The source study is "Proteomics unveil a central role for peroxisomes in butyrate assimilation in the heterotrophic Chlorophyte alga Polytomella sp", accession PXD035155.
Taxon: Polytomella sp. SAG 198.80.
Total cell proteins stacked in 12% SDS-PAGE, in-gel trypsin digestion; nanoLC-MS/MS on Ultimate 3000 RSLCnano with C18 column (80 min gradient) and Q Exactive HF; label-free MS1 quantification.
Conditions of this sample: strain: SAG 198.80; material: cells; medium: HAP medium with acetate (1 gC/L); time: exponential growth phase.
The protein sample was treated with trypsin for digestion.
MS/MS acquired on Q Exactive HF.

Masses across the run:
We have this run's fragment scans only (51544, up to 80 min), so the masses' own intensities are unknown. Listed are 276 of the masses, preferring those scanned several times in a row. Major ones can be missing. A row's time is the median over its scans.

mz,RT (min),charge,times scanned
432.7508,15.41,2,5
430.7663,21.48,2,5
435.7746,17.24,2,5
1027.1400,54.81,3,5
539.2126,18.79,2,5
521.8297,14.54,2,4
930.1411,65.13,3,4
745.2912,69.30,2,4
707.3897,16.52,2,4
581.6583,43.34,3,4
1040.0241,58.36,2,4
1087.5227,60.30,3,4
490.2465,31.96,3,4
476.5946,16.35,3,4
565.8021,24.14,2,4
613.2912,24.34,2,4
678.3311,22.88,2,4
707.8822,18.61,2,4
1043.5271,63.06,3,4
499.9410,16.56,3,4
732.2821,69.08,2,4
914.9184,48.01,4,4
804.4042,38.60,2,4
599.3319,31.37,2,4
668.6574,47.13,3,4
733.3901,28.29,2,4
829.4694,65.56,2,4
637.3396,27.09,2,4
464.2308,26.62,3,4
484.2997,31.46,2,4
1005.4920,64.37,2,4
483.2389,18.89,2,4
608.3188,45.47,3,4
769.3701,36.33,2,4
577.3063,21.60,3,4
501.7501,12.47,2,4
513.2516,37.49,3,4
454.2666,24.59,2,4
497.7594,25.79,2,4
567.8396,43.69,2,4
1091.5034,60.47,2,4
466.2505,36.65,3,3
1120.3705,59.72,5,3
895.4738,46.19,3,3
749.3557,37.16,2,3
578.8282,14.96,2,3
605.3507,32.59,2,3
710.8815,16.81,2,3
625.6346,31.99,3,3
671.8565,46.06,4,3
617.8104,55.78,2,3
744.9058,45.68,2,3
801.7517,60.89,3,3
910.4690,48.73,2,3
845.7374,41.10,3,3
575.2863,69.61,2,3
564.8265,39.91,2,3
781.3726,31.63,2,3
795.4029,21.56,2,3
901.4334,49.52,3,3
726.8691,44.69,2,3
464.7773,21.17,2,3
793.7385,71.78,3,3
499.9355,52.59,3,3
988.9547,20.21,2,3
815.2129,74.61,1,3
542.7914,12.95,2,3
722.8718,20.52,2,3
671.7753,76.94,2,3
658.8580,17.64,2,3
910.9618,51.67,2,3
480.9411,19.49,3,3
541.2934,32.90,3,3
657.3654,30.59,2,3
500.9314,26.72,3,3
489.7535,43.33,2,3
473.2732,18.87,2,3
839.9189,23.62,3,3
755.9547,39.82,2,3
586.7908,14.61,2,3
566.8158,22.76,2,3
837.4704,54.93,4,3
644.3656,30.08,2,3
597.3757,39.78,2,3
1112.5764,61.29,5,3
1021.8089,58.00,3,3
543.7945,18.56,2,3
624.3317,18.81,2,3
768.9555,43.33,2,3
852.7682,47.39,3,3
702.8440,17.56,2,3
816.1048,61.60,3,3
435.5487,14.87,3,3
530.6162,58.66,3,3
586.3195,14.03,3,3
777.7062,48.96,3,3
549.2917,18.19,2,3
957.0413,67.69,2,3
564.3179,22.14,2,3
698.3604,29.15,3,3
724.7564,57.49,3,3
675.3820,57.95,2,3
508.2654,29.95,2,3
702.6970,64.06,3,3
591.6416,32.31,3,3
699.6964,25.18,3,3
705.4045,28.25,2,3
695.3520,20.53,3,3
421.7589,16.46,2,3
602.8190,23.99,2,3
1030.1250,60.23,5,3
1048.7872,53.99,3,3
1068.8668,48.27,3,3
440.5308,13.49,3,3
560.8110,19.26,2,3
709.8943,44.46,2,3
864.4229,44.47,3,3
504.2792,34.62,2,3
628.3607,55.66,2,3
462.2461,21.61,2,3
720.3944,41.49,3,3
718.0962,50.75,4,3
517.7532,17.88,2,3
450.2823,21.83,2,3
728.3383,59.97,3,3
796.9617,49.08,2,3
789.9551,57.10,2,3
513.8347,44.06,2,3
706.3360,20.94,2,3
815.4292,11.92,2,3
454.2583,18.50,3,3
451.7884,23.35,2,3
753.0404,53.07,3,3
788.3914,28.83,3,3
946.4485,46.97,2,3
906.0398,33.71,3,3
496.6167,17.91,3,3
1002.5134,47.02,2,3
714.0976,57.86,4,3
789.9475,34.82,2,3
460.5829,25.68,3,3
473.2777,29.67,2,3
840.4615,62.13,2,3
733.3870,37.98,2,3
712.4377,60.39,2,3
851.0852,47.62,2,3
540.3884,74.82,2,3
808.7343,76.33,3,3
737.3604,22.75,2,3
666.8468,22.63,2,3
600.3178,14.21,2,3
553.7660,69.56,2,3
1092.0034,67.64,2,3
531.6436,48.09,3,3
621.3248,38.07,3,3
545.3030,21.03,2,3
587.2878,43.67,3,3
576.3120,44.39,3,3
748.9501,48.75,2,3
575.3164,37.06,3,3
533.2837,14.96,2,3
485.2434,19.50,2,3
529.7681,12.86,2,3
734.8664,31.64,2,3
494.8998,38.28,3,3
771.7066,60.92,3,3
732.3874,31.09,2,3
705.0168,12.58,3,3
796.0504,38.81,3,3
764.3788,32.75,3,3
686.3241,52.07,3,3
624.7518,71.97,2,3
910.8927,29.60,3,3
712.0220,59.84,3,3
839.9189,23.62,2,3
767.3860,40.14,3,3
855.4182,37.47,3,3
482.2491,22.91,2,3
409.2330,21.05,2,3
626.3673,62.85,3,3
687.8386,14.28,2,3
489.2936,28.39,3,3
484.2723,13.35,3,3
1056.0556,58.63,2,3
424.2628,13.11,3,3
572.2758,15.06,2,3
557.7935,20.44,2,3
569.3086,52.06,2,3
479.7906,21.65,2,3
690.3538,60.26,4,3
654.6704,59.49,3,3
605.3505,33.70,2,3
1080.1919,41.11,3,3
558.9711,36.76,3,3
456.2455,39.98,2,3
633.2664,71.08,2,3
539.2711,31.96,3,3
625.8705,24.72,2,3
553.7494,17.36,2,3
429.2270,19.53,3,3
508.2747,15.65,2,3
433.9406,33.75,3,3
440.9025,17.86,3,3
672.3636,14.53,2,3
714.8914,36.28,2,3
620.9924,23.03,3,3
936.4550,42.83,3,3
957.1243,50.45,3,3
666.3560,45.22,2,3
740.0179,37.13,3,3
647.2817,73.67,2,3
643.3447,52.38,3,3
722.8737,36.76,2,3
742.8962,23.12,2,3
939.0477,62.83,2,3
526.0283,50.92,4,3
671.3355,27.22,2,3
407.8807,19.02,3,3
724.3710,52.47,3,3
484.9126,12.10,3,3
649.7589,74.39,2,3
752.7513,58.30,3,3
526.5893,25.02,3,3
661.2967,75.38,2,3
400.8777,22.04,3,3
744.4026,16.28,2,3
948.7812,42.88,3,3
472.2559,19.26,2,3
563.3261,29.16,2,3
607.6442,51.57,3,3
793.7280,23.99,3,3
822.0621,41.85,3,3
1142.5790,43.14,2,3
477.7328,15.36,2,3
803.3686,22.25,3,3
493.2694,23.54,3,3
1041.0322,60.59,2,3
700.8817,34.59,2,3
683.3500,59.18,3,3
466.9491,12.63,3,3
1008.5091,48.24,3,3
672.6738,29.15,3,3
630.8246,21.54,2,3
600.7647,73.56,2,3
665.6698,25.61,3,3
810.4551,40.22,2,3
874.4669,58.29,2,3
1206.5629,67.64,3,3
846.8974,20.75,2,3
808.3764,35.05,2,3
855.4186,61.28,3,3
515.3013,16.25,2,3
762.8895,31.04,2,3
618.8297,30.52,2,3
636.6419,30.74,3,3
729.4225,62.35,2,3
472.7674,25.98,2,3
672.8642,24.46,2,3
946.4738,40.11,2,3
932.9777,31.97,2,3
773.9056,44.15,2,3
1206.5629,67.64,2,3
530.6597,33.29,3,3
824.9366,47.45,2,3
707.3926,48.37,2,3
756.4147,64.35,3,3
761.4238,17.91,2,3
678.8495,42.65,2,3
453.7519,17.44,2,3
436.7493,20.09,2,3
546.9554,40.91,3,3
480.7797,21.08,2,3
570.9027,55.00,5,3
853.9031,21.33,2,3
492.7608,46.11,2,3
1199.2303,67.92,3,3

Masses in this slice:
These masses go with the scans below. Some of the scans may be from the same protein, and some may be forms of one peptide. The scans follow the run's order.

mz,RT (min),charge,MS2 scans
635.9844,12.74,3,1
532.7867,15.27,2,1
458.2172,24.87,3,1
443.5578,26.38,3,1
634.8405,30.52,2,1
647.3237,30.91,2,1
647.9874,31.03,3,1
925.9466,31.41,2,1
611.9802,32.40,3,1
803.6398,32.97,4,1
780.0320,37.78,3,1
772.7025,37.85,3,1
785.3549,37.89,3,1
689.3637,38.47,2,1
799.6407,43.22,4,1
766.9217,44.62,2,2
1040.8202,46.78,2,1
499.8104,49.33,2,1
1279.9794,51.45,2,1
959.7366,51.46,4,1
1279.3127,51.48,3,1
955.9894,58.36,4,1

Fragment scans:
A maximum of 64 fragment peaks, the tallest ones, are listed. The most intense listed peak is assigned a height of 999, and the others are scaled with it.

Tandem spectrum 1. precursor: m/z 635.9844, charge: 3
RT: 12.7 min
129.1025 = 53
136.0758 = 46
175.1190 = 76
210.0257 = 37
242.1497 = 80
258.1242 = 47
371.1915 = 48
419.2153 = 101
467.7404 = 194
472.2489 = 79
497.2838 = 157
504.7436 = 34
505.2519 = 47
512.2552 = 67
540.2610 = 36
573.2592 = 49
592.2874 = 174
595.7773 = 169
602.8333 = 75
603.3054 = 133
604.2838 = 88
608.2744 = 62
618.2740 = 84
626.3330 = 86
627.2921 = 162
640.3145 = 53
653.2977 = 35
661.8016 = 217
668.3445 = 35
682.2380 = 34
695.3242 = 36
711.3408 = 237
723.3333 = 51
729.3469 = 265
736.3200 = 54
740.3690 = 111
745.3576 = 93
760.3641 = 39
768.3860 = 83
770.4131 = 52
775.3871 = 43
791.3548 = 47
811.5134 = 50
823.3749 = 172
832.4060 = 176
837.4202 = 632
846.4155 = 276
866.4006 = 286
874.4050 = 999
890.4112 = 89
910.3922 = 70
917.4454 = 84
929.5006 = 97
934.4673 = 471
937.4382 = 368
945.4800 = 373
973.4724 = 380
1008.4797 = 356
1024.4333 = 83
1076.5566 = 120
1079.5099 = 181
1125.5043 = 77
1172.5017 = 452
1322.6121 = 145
ID: LQELVDQAAAHHSAMQR as its M+1 isotope (confidence 99%)
Ion assignments:
175.1190 → y1
242.1497 → b2
371.1915 → b3
504.7436 → y9(2+)
505.2519 → y4
512.2552 → y14(3+)
540.2610 → y10(2+)
592.2874 → y5
595.7773 → y11-17(2+)
604.2838 → y11(2+)
653.2977 → y12-17(2+)
661.8016 → y12(2+)
711.3408 → y13(2+)
729.3469 → y6
832.4060 → y15(2+)
866.4006 → y7
937.4382 → y8
1008.4797 → y9
1079.5099 → y10
1322.6121 → y12

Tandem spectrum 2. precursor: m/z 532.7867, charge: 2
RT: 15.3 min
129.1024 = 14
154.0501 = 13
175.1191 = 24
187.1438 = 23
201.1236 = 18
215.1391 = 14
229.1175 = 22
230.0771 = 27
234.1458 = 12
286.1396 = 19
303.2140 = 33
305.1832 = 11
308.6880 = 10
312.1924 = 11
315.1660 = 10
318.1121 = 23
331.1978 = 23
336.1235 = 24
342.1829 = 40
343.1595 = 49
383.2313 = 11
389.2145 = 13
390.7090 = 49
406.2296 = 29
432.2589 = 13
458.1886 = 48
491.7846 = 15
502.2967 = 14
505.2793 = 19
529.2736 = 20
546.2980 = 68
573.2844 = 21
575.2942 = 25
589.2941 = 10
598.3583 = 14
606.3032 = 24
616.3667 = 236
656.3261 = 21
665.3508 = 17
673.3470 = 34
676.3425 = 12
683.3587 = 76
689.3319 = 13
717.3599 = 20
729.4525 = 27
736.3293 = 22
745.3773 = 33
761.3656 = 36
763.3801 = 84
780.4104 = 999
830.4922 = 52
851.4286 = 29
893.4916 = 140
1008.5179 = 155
ID: SM[Oxidation]TLPLTASK (confidence 99%)
Ion assignments:
129.1024 → y1-18
234.1458 → y2
305.1832 → y3
308.6880 → y6(2+)
318.1121 → b3-18
336.1235 → b3
406.2296 → y4
598.3583 → y6-18
616.3667 → y6
729.4525 → y7

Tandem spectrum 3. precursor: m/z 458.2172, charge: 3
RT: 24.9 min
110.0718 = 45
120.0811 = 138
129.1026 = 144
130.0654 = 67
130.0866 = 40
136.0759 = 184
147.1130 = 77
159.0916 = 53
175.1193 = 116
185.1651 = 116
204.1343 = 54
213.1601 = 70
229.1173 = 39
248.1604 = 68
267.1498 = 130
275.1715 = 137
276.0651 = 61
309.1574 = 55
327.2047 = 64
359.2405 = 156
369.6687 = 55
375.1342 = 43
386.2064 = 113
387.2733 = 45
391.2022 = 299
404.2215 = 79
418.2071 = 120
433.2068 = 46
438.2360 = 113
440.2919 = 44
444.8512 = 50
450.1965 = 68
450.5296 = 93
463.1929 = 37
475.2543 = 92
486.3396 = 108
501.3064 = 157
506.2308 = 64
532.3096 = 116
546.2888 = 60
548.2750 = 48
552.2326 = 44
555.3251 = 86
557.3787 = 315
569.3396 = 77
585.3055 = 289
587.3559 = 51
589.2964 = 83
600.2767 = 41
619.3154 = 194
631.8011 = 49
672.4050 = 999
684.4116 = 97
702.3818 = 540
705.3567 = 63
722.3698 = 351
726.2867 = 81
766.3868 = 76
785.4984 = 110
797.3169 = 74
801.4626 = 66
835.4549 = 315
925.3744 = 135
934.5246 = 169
ID: YDC[Carbamidomethyl]VIHFAGYK (confidence 99%)
Ion assignments:
110.0718 → H immonium
120.0811 → F immonium
129.1026 → y1-18
130.0866 → y1-17
136.0759 → Y immonium
147.1130 → y1
375.1342 → internal-DC[Carbamidomethyl]V
438.2360 → y4
585.3055 → y5
722.3698 → y6
835.4549 → y7
934.5246 → y8

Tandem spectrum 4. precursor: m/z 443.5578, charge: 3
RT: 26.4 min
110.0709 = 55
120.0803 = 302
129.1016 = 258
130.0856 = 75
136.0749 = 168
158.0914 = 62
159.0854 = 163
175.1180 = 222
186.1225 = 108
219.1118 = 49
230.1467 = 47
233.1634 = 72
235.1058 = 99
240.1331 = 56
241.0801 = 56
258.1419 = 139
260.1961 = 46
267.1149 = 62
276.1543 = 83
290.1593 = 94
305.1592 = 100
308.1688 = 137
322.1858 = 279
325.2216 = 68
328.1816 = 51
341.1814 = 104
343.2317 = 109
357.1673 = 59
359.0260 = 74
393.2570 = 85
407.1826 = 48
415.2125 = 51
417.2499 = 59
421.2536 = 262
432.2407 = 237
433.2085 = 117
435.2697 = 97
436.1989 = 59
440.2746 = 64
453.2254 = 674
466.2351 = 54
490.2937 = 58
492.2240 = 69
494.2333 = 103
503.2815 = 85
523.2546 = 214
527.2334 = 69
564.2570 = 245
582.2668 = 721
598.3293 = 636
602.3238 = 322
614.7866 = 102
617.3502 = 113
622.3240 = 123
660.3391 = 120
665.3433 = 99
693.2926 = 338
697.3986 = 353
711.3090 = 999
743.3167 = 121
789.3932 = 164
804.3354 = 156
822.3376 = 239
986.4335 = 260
ID: TKLFQEEMFR (confidence 99%)
Ion assignments:
120.0803 → F immonium
158.0914 → y1-17
175.1180 → y1
230.1467 → b2
305.1592 → y2-17
322.1858 → y2
325.2216 → b3-18
343.2317 → b3
436.1989 → y3-17
453.2254 → y3
564.2570 → y4-18
582.2668 → y4
693.2926 → y5-18
711.3090 → y5
822.3376 → y6-17
986.4335 → y7

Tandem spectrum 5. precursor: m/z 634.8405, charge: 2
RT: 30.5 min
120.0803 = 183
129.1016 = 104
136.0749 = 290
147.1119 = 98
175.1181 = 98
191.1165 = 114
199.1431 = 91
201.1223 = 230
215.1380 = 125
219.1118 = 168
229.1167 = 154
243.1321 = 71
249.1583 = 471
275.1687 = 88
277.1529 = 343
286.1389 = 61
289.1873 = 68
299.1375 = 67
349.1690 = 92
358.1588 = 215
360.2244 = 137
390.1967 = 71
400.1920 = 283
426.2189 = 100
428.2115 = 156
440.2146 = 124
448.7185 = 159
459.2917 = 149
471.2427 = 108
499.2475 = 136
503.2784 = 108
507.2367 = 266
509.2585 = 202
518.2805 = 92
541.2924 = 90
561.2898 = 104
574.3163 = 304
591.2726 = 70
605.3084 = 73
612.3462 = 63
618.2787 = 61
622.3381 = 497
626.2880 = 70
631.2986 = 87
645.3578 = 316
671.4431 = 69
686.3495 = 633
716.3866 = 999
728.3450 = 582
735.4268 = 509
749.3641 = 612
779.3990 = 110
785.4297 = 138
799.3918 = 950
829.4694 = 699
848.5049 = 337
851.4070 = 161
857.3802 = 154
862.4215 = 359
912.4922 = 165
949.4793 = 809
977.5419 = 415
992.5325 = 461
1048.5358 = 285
ID: FAVSIIESASDK as its M+2 isotope (confidence 99%)
Ion assignments:
120.0803 → F immonium
129.1016 → y1-18
147.1119 → y1
191.1165 → a2
219.1118 → b2
349.1690 → y3
507.2367 → y5
749.3641 → y7
949.4793 → y9
1048.5358 → y10

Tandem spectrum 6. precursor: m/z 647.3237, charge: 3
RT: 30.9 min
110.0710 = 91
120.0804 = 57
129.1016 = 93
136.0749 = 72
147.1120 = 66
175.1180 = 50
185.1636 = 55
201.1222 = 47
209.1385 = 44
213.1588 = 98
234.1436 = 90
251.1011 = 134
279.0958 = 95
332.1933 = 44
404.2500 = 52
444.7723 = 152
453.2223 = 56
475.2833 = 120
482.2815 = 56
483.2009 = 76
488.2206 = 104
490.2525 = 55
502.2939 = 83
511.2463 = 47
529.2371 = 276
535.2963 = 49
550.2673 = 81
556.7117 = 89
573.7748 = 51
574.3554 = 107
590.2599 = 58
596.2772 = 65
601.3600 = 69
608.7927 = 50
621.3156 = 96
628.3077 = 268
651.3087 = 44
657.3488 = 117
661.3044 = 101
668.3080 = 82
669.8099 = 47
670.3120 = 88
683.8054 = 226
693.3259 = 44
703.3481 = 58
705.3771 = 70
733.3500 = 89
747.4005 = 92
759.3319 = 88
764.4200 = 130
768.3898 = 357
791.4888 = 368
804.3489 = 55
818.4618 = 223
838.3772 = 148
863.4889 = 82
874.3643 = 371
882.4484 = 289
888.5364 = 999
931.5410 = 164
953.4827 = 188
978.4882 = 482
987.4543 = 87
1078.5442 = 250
ID: DYIHVMDLANGHVAAVSK (confidence 99%)
Ion assignments:
110.0710 → H immonium
129.1016 → y1-18
136.0749 → Y immonium
147.1120 → y1
234.1436 → y2
251.1011 → a2
279.0958 → b2
404.2500 → y4
475.2833 → y5
483.2009 → internal-HVMD
529.2371 → b4
574.3554 → y6
628.3077 → b5
683.8054 → b12(2+)
733.3500 → b13(2+)
759.3319 → b6
874.3643 → b7
987.4543 → b8

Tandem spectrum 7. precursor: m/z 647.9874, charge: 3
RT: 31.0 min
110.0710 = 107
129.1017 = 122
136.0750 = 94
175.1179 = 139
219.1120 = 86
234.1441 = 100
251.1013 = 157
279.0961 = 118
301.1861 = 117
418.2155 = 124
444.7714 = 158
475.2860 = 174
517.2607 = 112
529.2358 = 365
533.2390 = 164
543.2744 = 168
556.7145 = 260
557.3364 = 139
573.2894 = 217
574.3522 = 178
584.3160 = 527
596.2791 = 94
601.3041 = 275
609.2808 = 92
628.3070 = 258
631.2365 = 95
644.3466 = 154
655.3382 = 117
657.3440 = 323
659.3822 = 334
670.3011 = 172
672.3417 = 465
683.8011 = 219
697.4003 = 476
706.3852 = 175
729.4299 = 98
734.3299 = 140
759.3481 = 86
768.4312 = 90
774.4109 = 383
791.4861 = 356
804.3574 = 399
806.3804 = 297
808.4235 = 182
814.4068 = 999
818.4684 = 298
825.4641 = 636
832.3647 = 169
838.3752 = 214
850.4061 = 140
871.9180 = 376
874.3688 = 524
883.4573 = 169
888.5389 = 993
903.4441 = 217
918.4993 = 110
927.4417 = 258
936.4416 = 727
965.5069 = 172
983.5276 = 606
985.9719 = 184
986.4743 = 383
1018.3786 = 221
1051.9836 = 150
ID: DYIHVMDLAN[Deamidated]GHVAAVSK as its M+1 isotope (confidence 90%)
Ion assignments:
110.0710 → H immonium
129.1017 → y1-18
136.0750 → Y immonium
234.1441 → y2
251.1013 → a2
279.0961 → b2
475.2860 → y5
517.2607 → y15(3+)
529.2358 → b4
574.3522 → y6
628.3070 → b5
759.3481 → b6
768.4312 → y8
874.3688 → b7
883.4573 → y9

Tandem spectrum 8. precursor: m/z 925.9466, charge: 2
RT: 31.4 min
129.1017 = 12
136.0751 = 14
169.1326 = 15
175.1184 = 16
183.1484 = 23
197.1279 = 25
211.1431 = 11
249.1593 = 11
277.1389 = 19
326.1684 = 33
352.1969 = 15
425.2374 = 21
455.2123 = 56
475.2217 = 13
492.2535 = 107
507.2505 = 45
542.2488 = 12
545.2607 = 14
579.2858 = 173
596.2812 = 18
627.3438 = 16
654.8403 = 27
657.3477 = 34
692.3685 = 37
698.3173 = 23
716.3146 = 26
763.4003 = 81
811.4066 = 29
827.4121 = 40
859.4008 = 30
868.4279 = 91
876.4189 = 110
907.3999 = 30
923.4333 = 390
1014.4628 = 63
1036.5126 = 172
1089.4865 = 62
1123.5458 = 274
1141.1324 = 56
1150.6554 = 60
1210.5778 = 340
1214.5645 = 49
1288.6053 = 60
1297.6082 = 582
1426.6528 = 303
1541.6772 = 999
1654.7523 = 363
ID: VPIDESSSLC[Carbamidomethyl]AISPYGR (confidence 99%)
Ion assignments:
136.0751 → Y immonium
169.1326 → a2
175.1184 → y1
183.1484 → internal-PI-28
197.1279 → b2
211.1431 → internal-PI
326.1684 → internal-PID
425.2374 → b4
455.2123 → internal-PIDE
475.2217 → y4-17
492.2535 → y4
579.2858 → y5
692.3685 → y6
763.4003 → y7
876.4189 → y16(2+)
923.4333 → y8
1036.5126 → y9
1123.5458 → y10
1210.5778 → y11
1297.6082 → y12
1426.6528 → y13
1541.6772 → y14
1654.7523 → y15

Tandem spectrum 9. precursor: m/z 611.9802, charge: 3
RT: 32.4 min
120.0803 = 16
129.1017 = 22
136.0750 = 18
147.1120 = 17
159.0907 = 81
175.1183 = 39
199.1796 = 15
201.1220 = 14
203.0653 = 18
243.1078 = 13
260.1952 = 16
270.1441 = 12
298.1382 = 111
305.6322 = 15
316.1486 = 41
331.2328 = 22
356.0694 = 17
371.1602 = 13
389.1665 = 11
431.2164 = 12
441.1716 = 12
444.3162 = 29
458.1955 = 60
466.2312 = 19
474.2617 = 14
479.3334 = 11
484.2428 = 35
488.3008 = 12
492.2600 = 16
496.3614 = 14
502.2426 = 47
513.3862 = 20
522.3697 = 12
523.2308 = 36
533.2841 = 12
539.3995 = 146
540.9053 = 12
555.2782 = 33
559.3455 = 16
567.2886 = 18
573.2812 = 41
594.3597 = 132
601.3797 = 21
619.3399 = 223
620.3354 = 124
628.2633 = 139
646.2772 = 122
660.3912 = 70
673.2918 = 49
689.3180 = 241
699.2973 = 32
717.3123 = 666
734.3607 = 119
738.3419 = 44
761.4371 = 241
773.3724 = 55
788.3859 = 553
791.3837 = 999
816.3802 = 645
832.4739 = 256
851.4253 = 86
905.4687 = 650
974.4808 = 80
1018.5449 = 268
ID: REGDSTAVWATTDLALK (confidence 99%)
Ion assignments:
129.1017 → y1-18
147.1120 → y1
159.0907 → W immonium
260.1952 → y2
331.2328 → y3
389.1665 → internal-ATTD
441.1716 → b4-17
444.3162 → y4
458.1955 → b4
559.3455 → y5
628.2633 → b6-18
646.2772 → b6
660.3912 → y6
689.3180 → a7
699.2973 → b7-18
717.3123 → b7
761.4371 → y7
788.3859 → a8
816.3802 → b8
832.4739 → y8
1018.5449 → y9

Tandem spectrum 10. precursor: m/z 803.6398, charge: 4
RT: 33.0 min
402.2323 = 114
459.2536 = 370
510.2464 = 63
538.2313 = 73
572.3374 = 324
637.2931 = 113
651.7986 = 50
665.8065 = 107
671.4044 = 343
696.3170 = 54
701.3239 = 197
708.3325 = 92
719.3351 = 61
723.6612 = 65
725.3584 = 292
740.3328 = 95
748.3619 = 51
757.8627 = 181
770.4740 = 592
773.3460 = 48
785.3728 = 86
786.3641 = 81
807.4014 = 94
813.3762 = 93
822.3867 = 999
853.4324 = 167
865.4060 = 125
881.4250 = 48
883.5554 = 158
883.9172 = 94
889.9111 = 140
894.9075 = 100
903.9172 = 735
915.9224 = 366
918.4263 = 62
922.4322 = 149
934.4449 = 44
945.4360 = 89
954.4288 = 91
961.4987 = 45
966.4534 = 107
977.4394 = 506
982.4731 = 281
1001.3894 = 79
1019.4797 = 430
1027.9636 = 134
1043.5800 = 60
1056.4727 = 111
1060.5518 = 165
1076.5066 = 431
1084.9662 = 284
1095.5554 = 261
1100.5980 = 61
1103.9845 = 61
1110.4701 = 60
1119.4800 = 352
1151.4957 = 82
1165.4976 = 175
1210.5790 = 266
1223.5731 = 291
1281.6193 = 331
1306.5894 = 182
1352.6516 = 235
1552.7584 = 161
ID: NSGAHAVVEGVGDHALEYM[Oxidation]TGGC[Carbamidomethyl]IVVLGPTGK (confidence 99%)
Ion assignments:
402.2323 → y4
459.2536 → y5
538.2313 → b6
572.3374 → y6
637.2931 → b7
665.8065 → b14(2+)
671.4044 → y7
701.3239 → b15(2+)
719.3351 → b8-17
723.6612 → b22(3+)
757.8627 → b16(2+)
770.4740 → y8
813.3762 → b17-18(2+)
822.3867 → b17(2+)
865.4060 → b9
883.5554 → y9
894.9075 → b18-18(2+)
903.9172 → b18(2+)
918.4263 → b27(3+)
922.4322 → b10
977.4394 → b19(2+)
1027.9636 → b20(2+)
1043.5800 → y10
1056.4727 → b21(2+)
1084.9662 → b22(2+)
1100.5980 → y11

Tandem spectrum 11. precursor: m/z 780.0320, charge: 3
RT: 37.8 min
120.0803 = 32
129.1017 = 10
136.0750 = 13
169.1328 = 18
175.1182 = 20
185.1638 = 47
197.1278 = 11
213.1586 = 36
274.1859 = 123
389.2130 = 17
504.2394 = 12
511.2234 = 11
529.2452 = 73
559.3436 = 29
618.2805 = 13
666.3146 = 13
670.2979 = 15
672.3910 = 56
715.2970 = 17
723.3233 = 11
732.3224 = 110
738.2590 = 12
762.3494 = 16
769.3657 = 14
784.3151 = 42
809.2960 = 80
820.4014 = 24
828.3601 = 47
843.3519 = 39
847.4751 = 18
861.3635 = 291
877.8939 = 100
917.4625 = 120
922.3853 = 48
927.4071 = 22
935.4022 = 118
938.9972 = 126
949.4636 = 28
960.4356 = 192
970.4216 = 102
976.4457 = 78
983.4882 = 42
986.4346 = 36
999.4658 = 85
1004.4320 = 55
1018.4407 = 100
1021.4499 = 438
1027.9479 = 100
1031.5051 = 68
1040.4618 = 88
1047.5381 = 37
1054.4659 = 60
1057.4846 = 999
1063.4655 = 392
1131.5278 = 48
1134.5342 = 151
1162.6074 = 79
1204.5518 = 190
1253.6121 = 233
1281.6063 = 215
ID: VLANADVSNDLFPVENNDDVR + a sodium ion in place of a proton (+21.982 Da) (site open) (confidence 90%)
Ion assignments:
120.0803 → F immonium
169.1328 → internal-PV-28
175.1182 → y1
185.1638 → a2
197.1278 → internal-PV
213.1586 → b2
274.1859 → y2
389.2130 → y3
504.2394 → y4
529.2452 → y9(2+)
618.2805 → y5
715.2970 → y6-17
732.3224 → y6
828.3601 → y14(2+)
843.3519 → y7-18
861.3635 → y7
877.8939 → y15(2+)
935.4022 → y16(2+)
960.4356 → y8
1004.4320 → b10-17
1021.4499 → b10
1027.9479 → y18(2+)
1040.4618 → y9-17
1054.4659 → y19-18(2+)
1057.4846 → y9
1063.4655 → y19(2+)
1134.5342 → b11
1204.5518 → y10
1253.6121 → a12
1281.6063 → b12

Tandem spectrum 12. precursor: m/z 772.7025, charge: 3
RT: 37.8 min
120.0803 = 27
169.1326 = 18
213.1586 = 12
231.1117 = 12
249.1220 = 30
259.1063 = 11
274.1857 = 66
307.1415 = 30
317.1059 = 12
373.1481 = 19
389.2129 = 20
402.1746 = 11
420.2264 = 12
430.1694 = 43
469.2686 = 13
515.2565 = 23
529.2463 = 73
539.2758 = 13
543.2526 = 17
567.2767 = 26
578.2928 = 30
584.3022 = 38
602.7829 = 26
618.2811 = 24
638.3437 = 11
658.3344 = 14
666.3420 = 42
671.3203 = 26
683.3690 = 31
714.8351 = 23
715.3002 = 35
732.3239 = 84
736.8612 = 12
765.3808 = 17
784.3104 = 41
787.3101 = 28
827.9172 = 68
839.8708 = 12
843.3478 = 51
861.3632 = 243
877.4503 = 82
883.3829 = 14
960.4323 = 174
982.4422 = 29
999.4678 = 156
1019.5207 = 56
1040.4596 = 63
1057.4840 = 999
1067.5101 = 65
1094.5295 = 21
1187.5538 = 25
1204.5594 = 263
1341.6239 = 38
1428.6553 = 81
Against scan 11, the neutral mass is about 21.99 Da lighter. Shared peaks include scan 11's y3, y5, y6, y7, y8, y9, y9(2+) and y10. Moved by the same mass: that scan's b10 to 999.4678.
ID: VLANADVSNDLFPVENNDDVR (confidence 99%)
Ion assignments:
120.0803 → F immonium
213.1586 → b2
274.1857 → y2
317.1059 → internal-SND
389.2129 → y3
529.2463 → y9(2+)
567.2767 → b6-17
584.3022 → b6
602.7829 → y10(2+)
618.2811 → y5
666.3420 → b7-17
683.3690 → b7
715.3002 → y6-17
732.3239 → y6
843.3478 → y7-18
861.3632 → y7
960.4323 → y8
982.4422 → b10-17
999.4678 → b10
1040.4596 → y9-17
1057.4840 → y9
1204.5594 → y10

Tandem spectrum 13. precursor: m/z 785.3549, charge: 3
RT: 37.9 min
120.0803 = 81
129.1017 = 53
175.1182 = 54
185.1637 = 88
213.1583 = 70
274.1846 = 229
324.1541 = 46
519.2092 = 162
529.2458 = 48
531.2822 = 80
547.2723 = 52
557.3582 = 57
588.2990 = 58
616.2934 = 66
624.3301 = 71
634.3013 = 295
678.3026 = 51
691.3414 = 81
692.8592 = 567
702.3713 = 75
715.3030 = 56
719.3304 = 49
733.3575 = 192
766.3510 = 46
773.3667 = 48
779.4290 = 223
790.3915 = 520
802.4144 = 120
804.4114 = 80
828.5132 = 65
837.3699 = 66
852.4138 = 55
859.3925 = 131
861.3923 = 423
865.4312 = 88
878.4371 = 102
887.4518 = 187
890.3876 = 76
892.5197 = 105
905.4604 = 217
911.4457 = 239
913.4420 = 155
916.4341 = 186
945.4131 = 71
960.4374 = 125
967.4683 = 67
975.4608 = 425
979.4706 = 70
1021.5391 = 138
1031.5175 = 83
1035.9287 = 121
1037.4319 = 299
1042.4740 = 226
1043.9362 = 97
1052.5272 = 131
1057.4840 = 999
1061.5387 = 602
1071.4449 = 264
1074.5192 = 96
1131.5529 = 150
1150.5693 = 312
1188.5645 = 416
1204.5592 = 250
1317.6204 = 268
ID: VLANADVSNDLFPVENNDDVR, carrying a calcium ion in place of two protons (+37.947 Da) at an undetermined site (confidence 40%)
Ion assignments:
120.0803 → F immonium
175.1182 → y1
185.1637 → a2
213.1583 → b2
274.1846 → y2
529.2458 → y9(2+)
715.3030 → y6-17
960.4374 → y8
1035.9287 → y18(2+)
1037.4319 → b10
1057.4840 → y9
1071.4449 → y19(2+)
1204.5592 → y10
1317.6204 → y11

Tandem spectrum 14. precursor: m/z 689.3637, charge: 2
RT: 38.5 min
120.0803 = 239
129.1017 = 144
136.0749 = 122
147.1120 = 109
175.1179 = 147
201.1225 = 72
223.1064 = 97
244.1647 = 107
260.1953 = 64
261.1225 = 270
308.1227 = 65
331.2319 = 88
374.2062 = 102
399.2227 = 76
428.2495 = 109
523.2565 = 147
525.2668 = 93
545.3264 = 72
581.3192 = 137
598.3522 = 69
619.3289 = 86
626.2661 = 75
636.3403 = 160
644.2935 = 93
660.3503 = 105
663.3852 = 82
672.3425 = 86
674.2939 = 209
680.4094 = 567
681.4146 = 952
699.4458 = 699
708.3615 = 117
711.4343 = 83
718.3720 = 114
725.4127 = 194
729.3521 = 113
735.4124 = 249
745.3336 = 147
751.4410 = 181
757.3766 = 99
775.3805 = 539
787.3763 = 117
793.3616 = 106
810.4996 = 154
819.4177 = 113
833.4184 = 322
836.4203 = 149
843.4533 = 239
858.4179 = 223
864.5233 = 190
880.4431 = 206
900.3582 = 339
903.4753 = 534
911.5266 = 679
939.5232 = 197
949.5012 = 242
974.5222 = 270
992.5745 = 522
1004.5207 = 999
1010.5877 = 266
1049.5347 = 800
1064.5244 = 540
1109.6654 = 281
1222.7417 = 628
ID: [Acetyl]-AFLTKDDVDALK (confidence 99%)
Ion assignments:
120.0803 → F immonium
129.1017 → y1-18
147.1120 → y1
260.1953 → y2
261.1225 → b2
331.2319 → y3
374.2062 → b3
399.2227 → internal-VDAL
428.2495 → y4-18
545.3264 → y5
660.3503 → y6
718.3720 → b6
757.3766 → y7-18
775.3805 → y7
903.4753 → y8
1004.5207 → y9

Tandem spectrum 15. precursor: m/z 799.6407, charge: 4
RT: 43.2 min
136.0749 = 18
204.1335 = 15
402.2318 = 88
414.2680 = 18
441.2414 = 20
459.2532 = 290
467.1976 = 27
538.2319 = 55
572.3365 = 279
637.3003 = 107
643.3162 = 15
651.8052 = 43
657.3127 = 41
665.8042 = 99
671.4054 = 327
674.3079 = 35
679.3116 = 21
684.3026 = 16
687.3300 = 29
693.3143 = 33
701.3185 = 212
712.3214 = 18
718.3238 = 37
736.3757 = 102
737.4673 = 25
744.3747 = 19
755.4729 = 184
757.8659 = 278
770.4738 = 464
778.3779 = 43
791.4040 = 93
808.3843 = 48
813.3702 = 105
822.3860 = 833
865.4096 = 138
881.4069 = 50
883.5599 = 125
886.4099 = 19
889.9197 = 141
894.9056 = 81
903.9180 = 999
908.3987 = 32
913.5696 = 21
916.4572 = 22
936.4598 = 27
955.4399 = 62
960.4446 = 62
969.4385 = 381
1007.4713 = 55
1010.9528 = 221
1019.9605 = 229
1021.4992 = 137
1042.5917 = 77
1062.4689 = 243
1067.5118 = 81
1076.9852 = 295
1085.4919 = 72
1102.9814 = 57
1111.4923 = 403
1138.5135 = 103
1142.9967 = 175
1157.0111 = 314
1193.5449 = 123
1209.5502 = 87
Compared with scan 10, the neutral mass is about 16.00 Da lighter. Recurring here: that scan's b17(2+), b18(2+), y4, y5, y6, y7, y8 and y9. Shifted by that mass, divided by the ion's charge: scan 10's b19(2+) to 969.4385, b20(2+) to 1019.9605, b22(2+) to 1076.9852, b22(3+) to 718.3238.
ID: NSGAHAVVEGVGDHALEYMTGGC[Carbamidomethyl]IVVLGPTGK (confidence 99%)
Ion assignments:
136.0749 → Y immonium
204.1335 → y2
402.2318 → y4
441.2414 → y5-18
459.2532 → y5
467.1976 → b5
538.2319 → b6
572.3365 → y6
637.3003 → b7
665.8042 → b14(2+)
671.4054 → y7
701.3185 → b15(2+)
718.3238 → b22(3+)
736.3757 → b8
757.8659 → b16(2+)
770.4738 → y8
822.3860 → b17(2+)
865.4096 → b9
883.5599 → y9
894.9056 → b18-18(2+)
903.9180 → b18(2+)
969.4385 → b19(2+)
1010.9528 → b20-18(2+)
1019.9605 → b20(2+)
1021.4992 → b11
1076.9852 → b22(2+)
1193.5449 → b13

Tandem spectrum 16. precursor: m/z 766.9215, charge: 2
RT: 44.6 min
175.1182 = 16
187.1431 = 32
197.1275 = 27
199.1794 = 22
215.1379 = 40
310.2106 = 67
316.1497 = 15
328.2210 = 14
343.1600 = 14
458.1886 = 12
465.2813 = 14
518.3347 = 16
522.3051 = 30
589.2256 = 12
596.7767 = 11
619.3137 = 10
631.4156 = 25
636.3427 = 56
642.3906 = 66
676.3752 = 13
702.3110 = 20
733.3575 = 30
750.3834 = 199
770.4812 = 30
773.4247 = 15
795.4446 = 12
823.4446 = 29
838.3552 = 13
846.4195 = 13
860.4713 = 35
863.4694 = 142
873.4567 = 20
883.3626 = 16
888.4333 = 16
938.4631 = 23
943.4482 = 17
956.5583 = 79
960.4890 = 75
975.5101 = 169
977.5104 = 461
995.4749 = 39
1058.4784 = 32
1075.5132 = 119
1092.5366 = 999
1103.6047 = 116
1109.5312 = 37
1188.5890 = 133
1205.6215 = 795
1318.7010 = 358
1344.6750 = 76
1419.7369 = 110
ID: ITIIDNLNNSFIR (confidence 99%)
Ion assignments:
175.1182 → y1
187.1431 → a2
197.1275 → b2-18
215.1379 → b2
310.2106 → b3-18
328.2210 → b3
343.1600 → internal-IDN
522.3051 → y4
619.3137 → y5-17
636.3427 → y5
733.3575 → y6-17
750.3834 → y6
863.4694 → y7
960.4890 → y8-17
977.5104 → y8
1075.5132 → y9-17
1092.5366 → y9
1188.5890 → y10-17
1205.6215 → y10
1318.7010 → y11

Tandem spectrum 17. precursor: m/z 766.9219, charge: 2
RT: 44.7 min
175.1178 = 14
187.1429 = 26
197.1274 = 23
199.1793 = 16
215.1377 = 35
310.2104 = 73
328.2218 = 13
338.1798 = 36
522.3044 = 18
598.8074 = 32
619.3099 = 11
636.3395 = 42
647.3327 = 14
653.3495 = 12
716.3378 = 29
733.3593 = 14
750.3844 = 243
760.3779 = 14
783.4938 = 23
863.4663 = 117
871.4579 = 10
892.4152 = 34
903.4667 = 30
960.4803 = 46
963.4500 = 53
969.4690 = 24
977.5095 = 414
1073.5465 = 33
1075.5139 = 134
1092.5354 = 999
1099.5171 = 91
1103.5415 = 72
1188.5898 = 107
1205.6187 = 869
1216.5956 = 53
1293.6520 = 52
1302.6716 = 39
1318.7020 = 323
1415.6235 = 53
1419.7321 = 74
Same precursor as scan 16 and at about the same time. Shared peaks include scan 16's y4, y5, y6, y7, y8, y9, y10 and y11.
ID: ITIIDNLNNSFIR (confidence 99%)
Ion assignments:
175.1178 → y1
187.1429 → a2
197.1274 → b2-18
215.1377 → b2
310.2104 → b3-18
328.2218 → b3
522.3044 → y4
619.3099 → y5-17
636.3395 → y5
653.3495 → b6-17
733.3593 → y6-17
750.3844 → y6
863.4663 → y7
960.4803 → y8-17
977.5095 → y8
1075.5139 → y9-17
1092.5354 → y9
1188.5898 → y10-17
1205.6187 → y10
1318.7020 → y11

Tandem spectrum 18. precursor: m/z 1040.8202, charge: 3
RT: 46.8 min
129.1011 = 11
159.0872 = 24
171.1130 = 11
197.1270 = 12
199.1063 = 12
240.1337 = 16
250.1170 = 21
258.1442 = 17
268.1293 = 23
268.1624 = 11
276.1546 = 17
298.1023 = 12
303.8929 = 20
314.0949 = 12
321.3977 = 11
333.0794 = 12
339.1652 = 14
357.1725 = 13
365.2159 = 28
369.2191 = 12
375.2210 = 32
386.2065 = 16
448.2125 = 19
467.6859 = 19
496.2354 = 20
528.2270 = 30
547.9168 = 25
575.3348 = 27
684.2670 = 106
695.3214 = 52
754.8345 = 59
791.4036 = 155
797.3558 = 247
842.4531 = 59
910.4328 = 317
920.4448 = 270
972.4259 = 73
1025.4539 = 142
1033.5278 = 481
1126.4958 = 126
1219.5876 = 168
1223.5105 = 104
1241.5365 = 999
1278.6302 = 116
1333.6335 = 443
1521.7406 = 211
ID: DGC[Carbamidomethyl]TIHIIDTDPTSASTGGWLEDTSLVEK as its M+2 isotope (confidence 90%)
Ion assignments:
129.1011 → y1-18
159.0872 → W immonium
199.1063 → internal-PT
258.1442 → y2-18
276.1546 → y2
333.0794 → b3
357.1725 → internal-PTSA
375.2210 → y3
575.3348 → y5
684.2670 → b6
754.8345 → b14-18(2+)
791.4036 → y7
797.3558 → b7
910.4328 → b8
920.4448 → y8
1025.4539 → b9
1033.5278 → y9
1126.4958 → b10
1219.5876 → y10
1223.5105 → b11-18
1241.5365 → b11
1333.6335 → y12
1521.7406 → y14

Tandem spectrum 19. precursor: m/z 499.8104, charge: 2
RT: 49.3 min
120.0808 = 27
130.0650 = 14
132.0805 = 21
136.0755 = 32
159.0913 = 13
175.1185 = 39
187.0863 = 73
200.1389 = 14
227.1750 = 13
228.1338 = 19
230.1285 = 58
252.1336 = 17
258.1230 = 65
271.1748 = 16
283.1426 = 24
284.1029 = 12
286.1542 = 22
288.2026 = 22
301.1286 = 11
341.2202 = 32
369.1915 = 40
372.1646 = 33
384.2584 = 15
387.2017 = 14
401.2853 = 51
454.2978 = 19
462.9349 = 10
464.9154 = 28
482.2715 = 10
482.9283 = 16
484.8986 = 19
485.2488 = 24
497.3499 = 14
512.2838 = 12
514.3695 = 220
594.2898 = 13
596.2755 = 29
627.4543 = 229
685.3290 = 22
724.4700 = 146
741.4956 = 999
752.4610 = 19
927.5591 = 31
ID: AWNILLLR (confidence 99%)
Ion assignments:
159.0913 → W immonium
175.1185 → y1
200.1389 → internal-NI-28
227.1750 → internal-IL
228.1338 → internal-NI
230.1285 → a2
258.1230 → b2
271.1748 → y2-17
288.2026 → y2
301.1286 → internal-WN
341.2202 → internal-NIL
372.1646 → b3
384.2584 → y3-17
401.2853 → y3
454.2978 → internal-NILL
485.2488 → b4
514.3695 → y4
627.4543 → y5
724.4700 → y6-17
741.4956 → y6

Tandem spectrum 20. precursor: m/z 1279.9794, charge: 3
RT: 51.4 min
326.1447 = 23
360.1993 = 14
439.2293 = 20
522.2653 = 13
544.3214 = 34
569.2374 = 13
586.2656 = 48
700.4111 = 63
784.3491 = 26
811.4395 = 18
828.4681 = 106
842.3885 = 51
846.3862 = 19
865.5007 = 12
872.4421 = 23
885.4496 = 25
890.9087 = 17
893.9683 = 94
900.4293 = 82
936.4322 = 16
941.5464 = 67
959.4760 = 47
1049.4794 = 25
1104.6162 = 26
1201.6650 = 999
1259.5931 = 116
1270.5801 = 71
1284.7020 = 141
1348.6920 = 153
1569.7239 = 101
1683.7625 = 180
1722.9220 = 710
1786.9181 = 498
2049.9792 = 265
ID: YFNPIGAHPSGEIGENPVGIPNNLM[Oxidation]PYIQGVALGQR as its M+2 isotope (confidence 90%)
Ion assignments:
326.1447 → internal-PNN
360.1993 → y3
439.2293 → internal-IPNN
544.3214 → y5
586.2656 → internal-PNNLM[Oxidation]
700.4111 → y7
811.4395 → y8-17
828.4681 → y8
842.3885 → b16(2+)
872.4421 → a8
885.4496 → y16-17(2+)
890.9087 → b17(2+)
893.9683 → y16(2+)
900.4293 → b8
941.5464 → y9
1104.6162 → y10
1201.6650 → y11
1270.5801 → b12
1284.7020 → y12-64
1348.6920 → y12
1569.7239 → b15
1683.7625 → b16
1722.9220 → y16-64
1786.9181 → y16
2049.9792 → b20

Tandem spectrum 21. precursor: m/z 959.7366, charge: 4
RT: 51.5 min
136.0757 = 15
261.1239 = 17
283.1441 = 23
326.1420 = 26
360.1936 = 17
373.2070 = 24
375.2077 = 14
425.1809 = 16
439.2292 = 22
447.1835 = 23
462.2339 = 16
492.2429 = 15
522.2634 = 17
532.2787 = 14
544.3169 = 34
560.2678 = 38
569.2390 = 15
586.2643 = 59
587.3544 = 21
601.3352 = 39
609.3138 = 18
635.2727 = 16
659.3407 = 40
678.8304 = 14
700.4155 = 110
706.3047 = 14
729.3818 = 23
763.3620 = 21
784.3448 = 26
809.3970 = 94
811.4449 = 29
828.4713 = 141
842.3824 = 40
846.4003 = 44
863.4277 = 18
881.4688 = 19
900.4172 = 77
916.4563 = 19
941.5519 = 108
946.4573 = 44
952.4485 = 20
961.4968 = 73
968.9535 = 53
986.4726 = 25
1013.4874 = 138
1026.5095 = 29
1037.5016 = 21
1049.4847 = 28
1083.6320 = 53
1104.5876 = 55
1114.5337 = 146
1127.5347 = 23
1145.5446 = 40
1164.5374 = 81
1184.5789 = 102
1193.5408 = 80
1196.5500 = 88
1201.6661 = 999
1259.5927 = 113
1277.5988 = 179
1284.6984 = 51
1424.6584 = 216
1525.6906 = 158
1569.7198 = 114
ID: YFNPIGAHPSGEIGENPVGIPNNLM[Oxidation]PYIQGVALGQR (confidence 90%)
Ion assignments:
136.0757 → Y immonium
261.1239 → internal-LM[Oxidation]
283.1441 → a2
326.1420 → internal-PNN
360.1936 → y3
425.1809 → b3
439.2292 → internal-IPNN
462.2339 → internal-YIQG
544.3169 → y5
586.2643 → internal-PNNLM[Oxidation]
601.3352 → y11(2+)
700.4155 → y7
811.4449 → y8-17
828.4713 → y8
842.3824 → b16(2+)
941.5519 → y9
968.9535 → b19(2+)
1201.6661 → y11
1284.6984 → y12-64
1569.7198 → b15

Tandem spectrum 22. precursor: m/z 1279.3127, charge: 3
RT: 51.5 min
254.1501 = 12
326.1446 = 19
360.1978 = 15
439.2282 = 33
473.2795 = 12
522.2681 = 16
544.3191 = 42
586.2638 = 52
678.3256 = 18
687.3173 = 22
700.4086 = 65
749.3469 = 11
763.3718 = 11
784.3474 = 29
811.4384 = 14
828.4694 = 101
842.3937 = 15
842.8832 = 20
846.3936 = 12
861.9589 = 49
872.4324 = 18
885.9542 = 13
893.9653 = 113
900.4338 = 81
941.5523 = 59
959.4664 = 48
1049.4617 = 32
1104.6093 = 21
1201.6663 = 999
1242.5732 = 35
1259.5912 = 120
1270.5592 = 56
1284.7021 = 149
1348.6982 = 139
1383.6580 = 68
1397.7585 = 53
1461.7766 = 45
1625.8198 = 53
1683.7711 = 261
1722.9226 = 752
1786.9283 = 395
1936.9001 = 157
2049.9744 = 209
The same neutral mass as scan 21, at another charge and at about the same time. Shared peaks include scan 21's b16(2+), y3, y5, y7, y8, y9 and y11.
ID: YFNPIGAHPSGEIGENPVGIPNNLM[Oxidation]PYIQGVALGQR (confidence 90%)
Ion assignments:
254.1501 → internal-PVG
326.1446 → internal-PNN
360.1978 → y3
439.2282 → internal-IPNN
473.2795 → y4
544.3191 → y5
586.2638 → internal-PNNLM[Oxidation]
700.4086 → y7
763.3718 → b7
811.4384 → y8-17
828.4694 → y8
842.3937 → b16(2+)
893.9653 → y16(2+)
900.4338 → b8
941.5523 → y9
1104.6093 → y10
1201.6663 → y11
1284.7021 → y12-64
1348.6982 → y12
1383.6580 → b13
1461.7766 → y13
1683.7711 → b16
1722.9226 → y16-64
1786.9283 → y16
1936.9001 → b19
2049.9744 → b20

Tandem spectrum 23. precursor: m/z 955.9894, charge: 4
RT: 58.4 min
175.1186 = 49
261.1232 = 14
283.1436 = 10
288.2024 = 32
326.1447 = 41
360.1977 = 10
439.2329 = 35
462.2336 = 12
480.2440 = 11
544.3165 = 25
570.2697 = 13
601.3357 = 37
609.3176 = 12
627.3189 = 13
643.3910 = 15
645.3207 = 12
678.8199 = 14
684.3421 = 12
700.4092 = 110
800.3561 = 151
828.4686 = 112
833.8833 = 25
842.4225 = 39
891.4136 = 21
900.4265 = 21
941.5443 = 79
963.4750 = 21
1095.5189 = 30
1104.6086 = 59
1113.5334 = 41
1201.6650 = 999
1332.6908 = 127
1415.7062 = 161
ID: YFNPIGAHPSGEIGENPVGIPNNLMPYIQGVALGQR as its M+1 isotope (confidence 60%); YFNPIGAHPSGEIGEN[Deamidated]PVGIPNNLMPYIQGVALGQR (confidence 15%); YFNPIGAHPSGEIGENPVGIPN[Deamidated]NLMPYIQGVALGQR (confidence 5%); YFNPIGAHPSGEIGENPVGIPNN[Deamidated]LMPYIQGVALGQR (confidence 5%)
Ion assignments for the first candidate:
175.1186 → y1
261.1232 → internal-PY
283.1436 → a2
326.1447 → internal-PNN
360.1977 → y3
462.2336 → internal-YIQG
544.3165 → y5
570.2697 → internal-PNNLM
601.3357 → y11(2+)
643.3910 → y6
700.4092 → y7
828.4686 → y8
833.8833 → b16-17(2+)
900.4265 → b8
941.5443 → y9
1104.6086 → y10
1201.6650 → y11
1332.6908 → y12

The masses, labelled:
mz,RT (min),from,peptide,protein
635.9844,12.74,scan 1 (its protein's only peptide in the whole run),LQELVDQAAAHHSAMQR as its M+1 isotope,Uncharacterized protein (A0A7S0YBQ5) (rests on one peptide)
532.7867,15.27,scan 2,SM[Oxidation]TLPLTASK,Glutamine amidotransferase type-2 domain-containing protein (A0A7S0VRE8)
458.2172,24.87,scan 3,YDC[Carbamidomethyl]VIHFAGYK,UDP-glucose 4-epimerase (A0A7S0YIF0)
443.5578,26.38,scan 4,TKLFQEEMFR,UDP-glucose 4-epimerase (A0A7S0YIF0)
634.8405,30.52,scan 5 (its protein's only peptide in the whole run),FAVSIIESASDK as its M+2 isotope,Uncharacterized protein (A0A7S0YBQ5) (rests on one peptide)
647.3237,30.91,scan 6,DYIHVMDLANGHVAAVSK,UDP-glucose 4-epimerase (A0A7S0YIF0)
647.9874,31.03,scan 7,DYIHVMDLAN[Deamidated]GHVAAVSK as its M+1 isotope,UDP-glucose 4-epimerase (A0A7S0YIF0)
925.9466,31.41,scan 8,VPIDESSSLC[Carbamidomethyl]AISPYGR,UDP-glucose 4-epimerase (A0A7S0YIF0)
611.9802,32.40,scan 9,REGDSTAVWATTDLALK,UDP-glucose 4-epimerase (A0A7S0YIF0)
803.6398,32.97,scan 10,NSGAHAVVEGVGDHALEYM[Oxidation]TGGC[Carbamidomethyl]IVVLGPTGK,Glutamine amidotransferase type-2 domain-containing protein (A0A7S0VRE8)
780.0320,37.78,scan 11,VLANADVSNDLFPVENNDDVR with a sodium ion in place of a proton (+21.982 Da) (unlocalised),Glutamine amidotransferase type-2 domain-containing protein (A0A7S0VRE8)
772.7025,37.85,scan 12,VLANADVSNDLFPVENNDDVR,Glutamine amidotransferase type-2 domain-containing protein (A0A7S0VRE8)
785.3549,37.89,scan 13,"VLANADVSNDLFPVENNDDVR, carrying a calcium ion in place of two protons (+37.947 Da) at an undetermined site (only a guess)","Glutamine amidotransferase type-2 domain-containing protein (A0A7S0VRE8), if the peptide is right"
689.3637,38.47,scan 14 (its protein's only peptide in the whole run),[Acetyl]-AFLTKDDVDALK,CAP-Gly domain-containing protein (A0A7S0UTP4) (rests on one peptide)
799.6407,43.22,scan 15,NSGAHAVVEGVGDHALEYMTGGC[Carbamidomethyl]IVVLGPTGK,Glutamine amidotransferase type-2 domain-containing protein (A0A7S0VRE8)
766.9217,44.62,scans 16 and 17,ITIIDNLNNSFIR,UDP-glucose 4-epimerase (A0A7S0YIF0)
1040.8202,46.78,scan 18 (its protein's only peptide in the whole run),DGC[Carbamidomethyl]TIHIIDTDPTSASTGGWLEDTSLVEK as its M+2 isotope,CAP-Gly domain-containing protein (A0A7S0UTP4) (rests on one peptide)
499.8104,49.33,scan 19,AWNILLLR,UDP-glucose 4-epimerase (A0A7S0YIF0)
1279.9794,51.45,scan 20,YFNPIGAHPSGEIGENPVGIPNNLM[Oxidation]PYIQGVALGQR as its M+2 isotope,UDP-glucose 4-epimerase (A0A7S0YIF0)
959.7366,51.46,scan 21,YFNPIGAHPSGEIGENPVGIPNNLM[Oxidation]PYIQGVALGQR,UDP-glucose 4-epimerase (A0A7S0YIF0)
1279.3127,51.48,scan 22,YFNPIGAHPSGEIGENPVGIPNNLM[Oxidation]PYIQGVALGQR,UDP-glucose 4-epimerase (A0A7S0YIF0)
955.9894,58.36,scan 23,YFNPIGAHPSGEIGENPVGIPNNLMPYIQGVALGQR as its M+1 isotope (uncertain),UDP-glucose 4-epimerase (A0A7S0YIF0)

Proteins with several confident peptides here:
- Scans 1 and 5: 2 peptides of Uncharacterized protein (PPAR00522_LOCUS4168, A0A7S0YBQ5, Polytomella parva). These scans cover residues 115-143 of its 332 residues.
- Scans 2, 10, 11, 12 and 15: 3 peptides of Glutamine amidotransferase type-2 domain-containing protein (PPAR00522_LOCUS19650, A0A7S0VRE8, Polytomella parva). These scans cover residues 1497-1528, 1550-1570 and 1667-1676 of its 1701 residues. Scan 13 may belong here too.
- Scans 3, 4, 6, 7, 8, 9, 16, 17, 19, 20, 21, 22 and 23: 8 peptides of UDP-glucose 4-epimerase (PPAR00522_LOCUS15270, A0A7S0YIF0, Polytomella parva). These scans cover residues 33-45, 83-93, 143-169, 177-220, 240-257 and 306-322 of its 359 residues.
- Scans 14 and 18: 2 peptides of CAP-Gly domain-containing protein (PPAR00522_LOCUS8085, A0A7S0UTP4, Polytomella parva). These scans cover residues 2-13 and 102-130 of its 283 residues.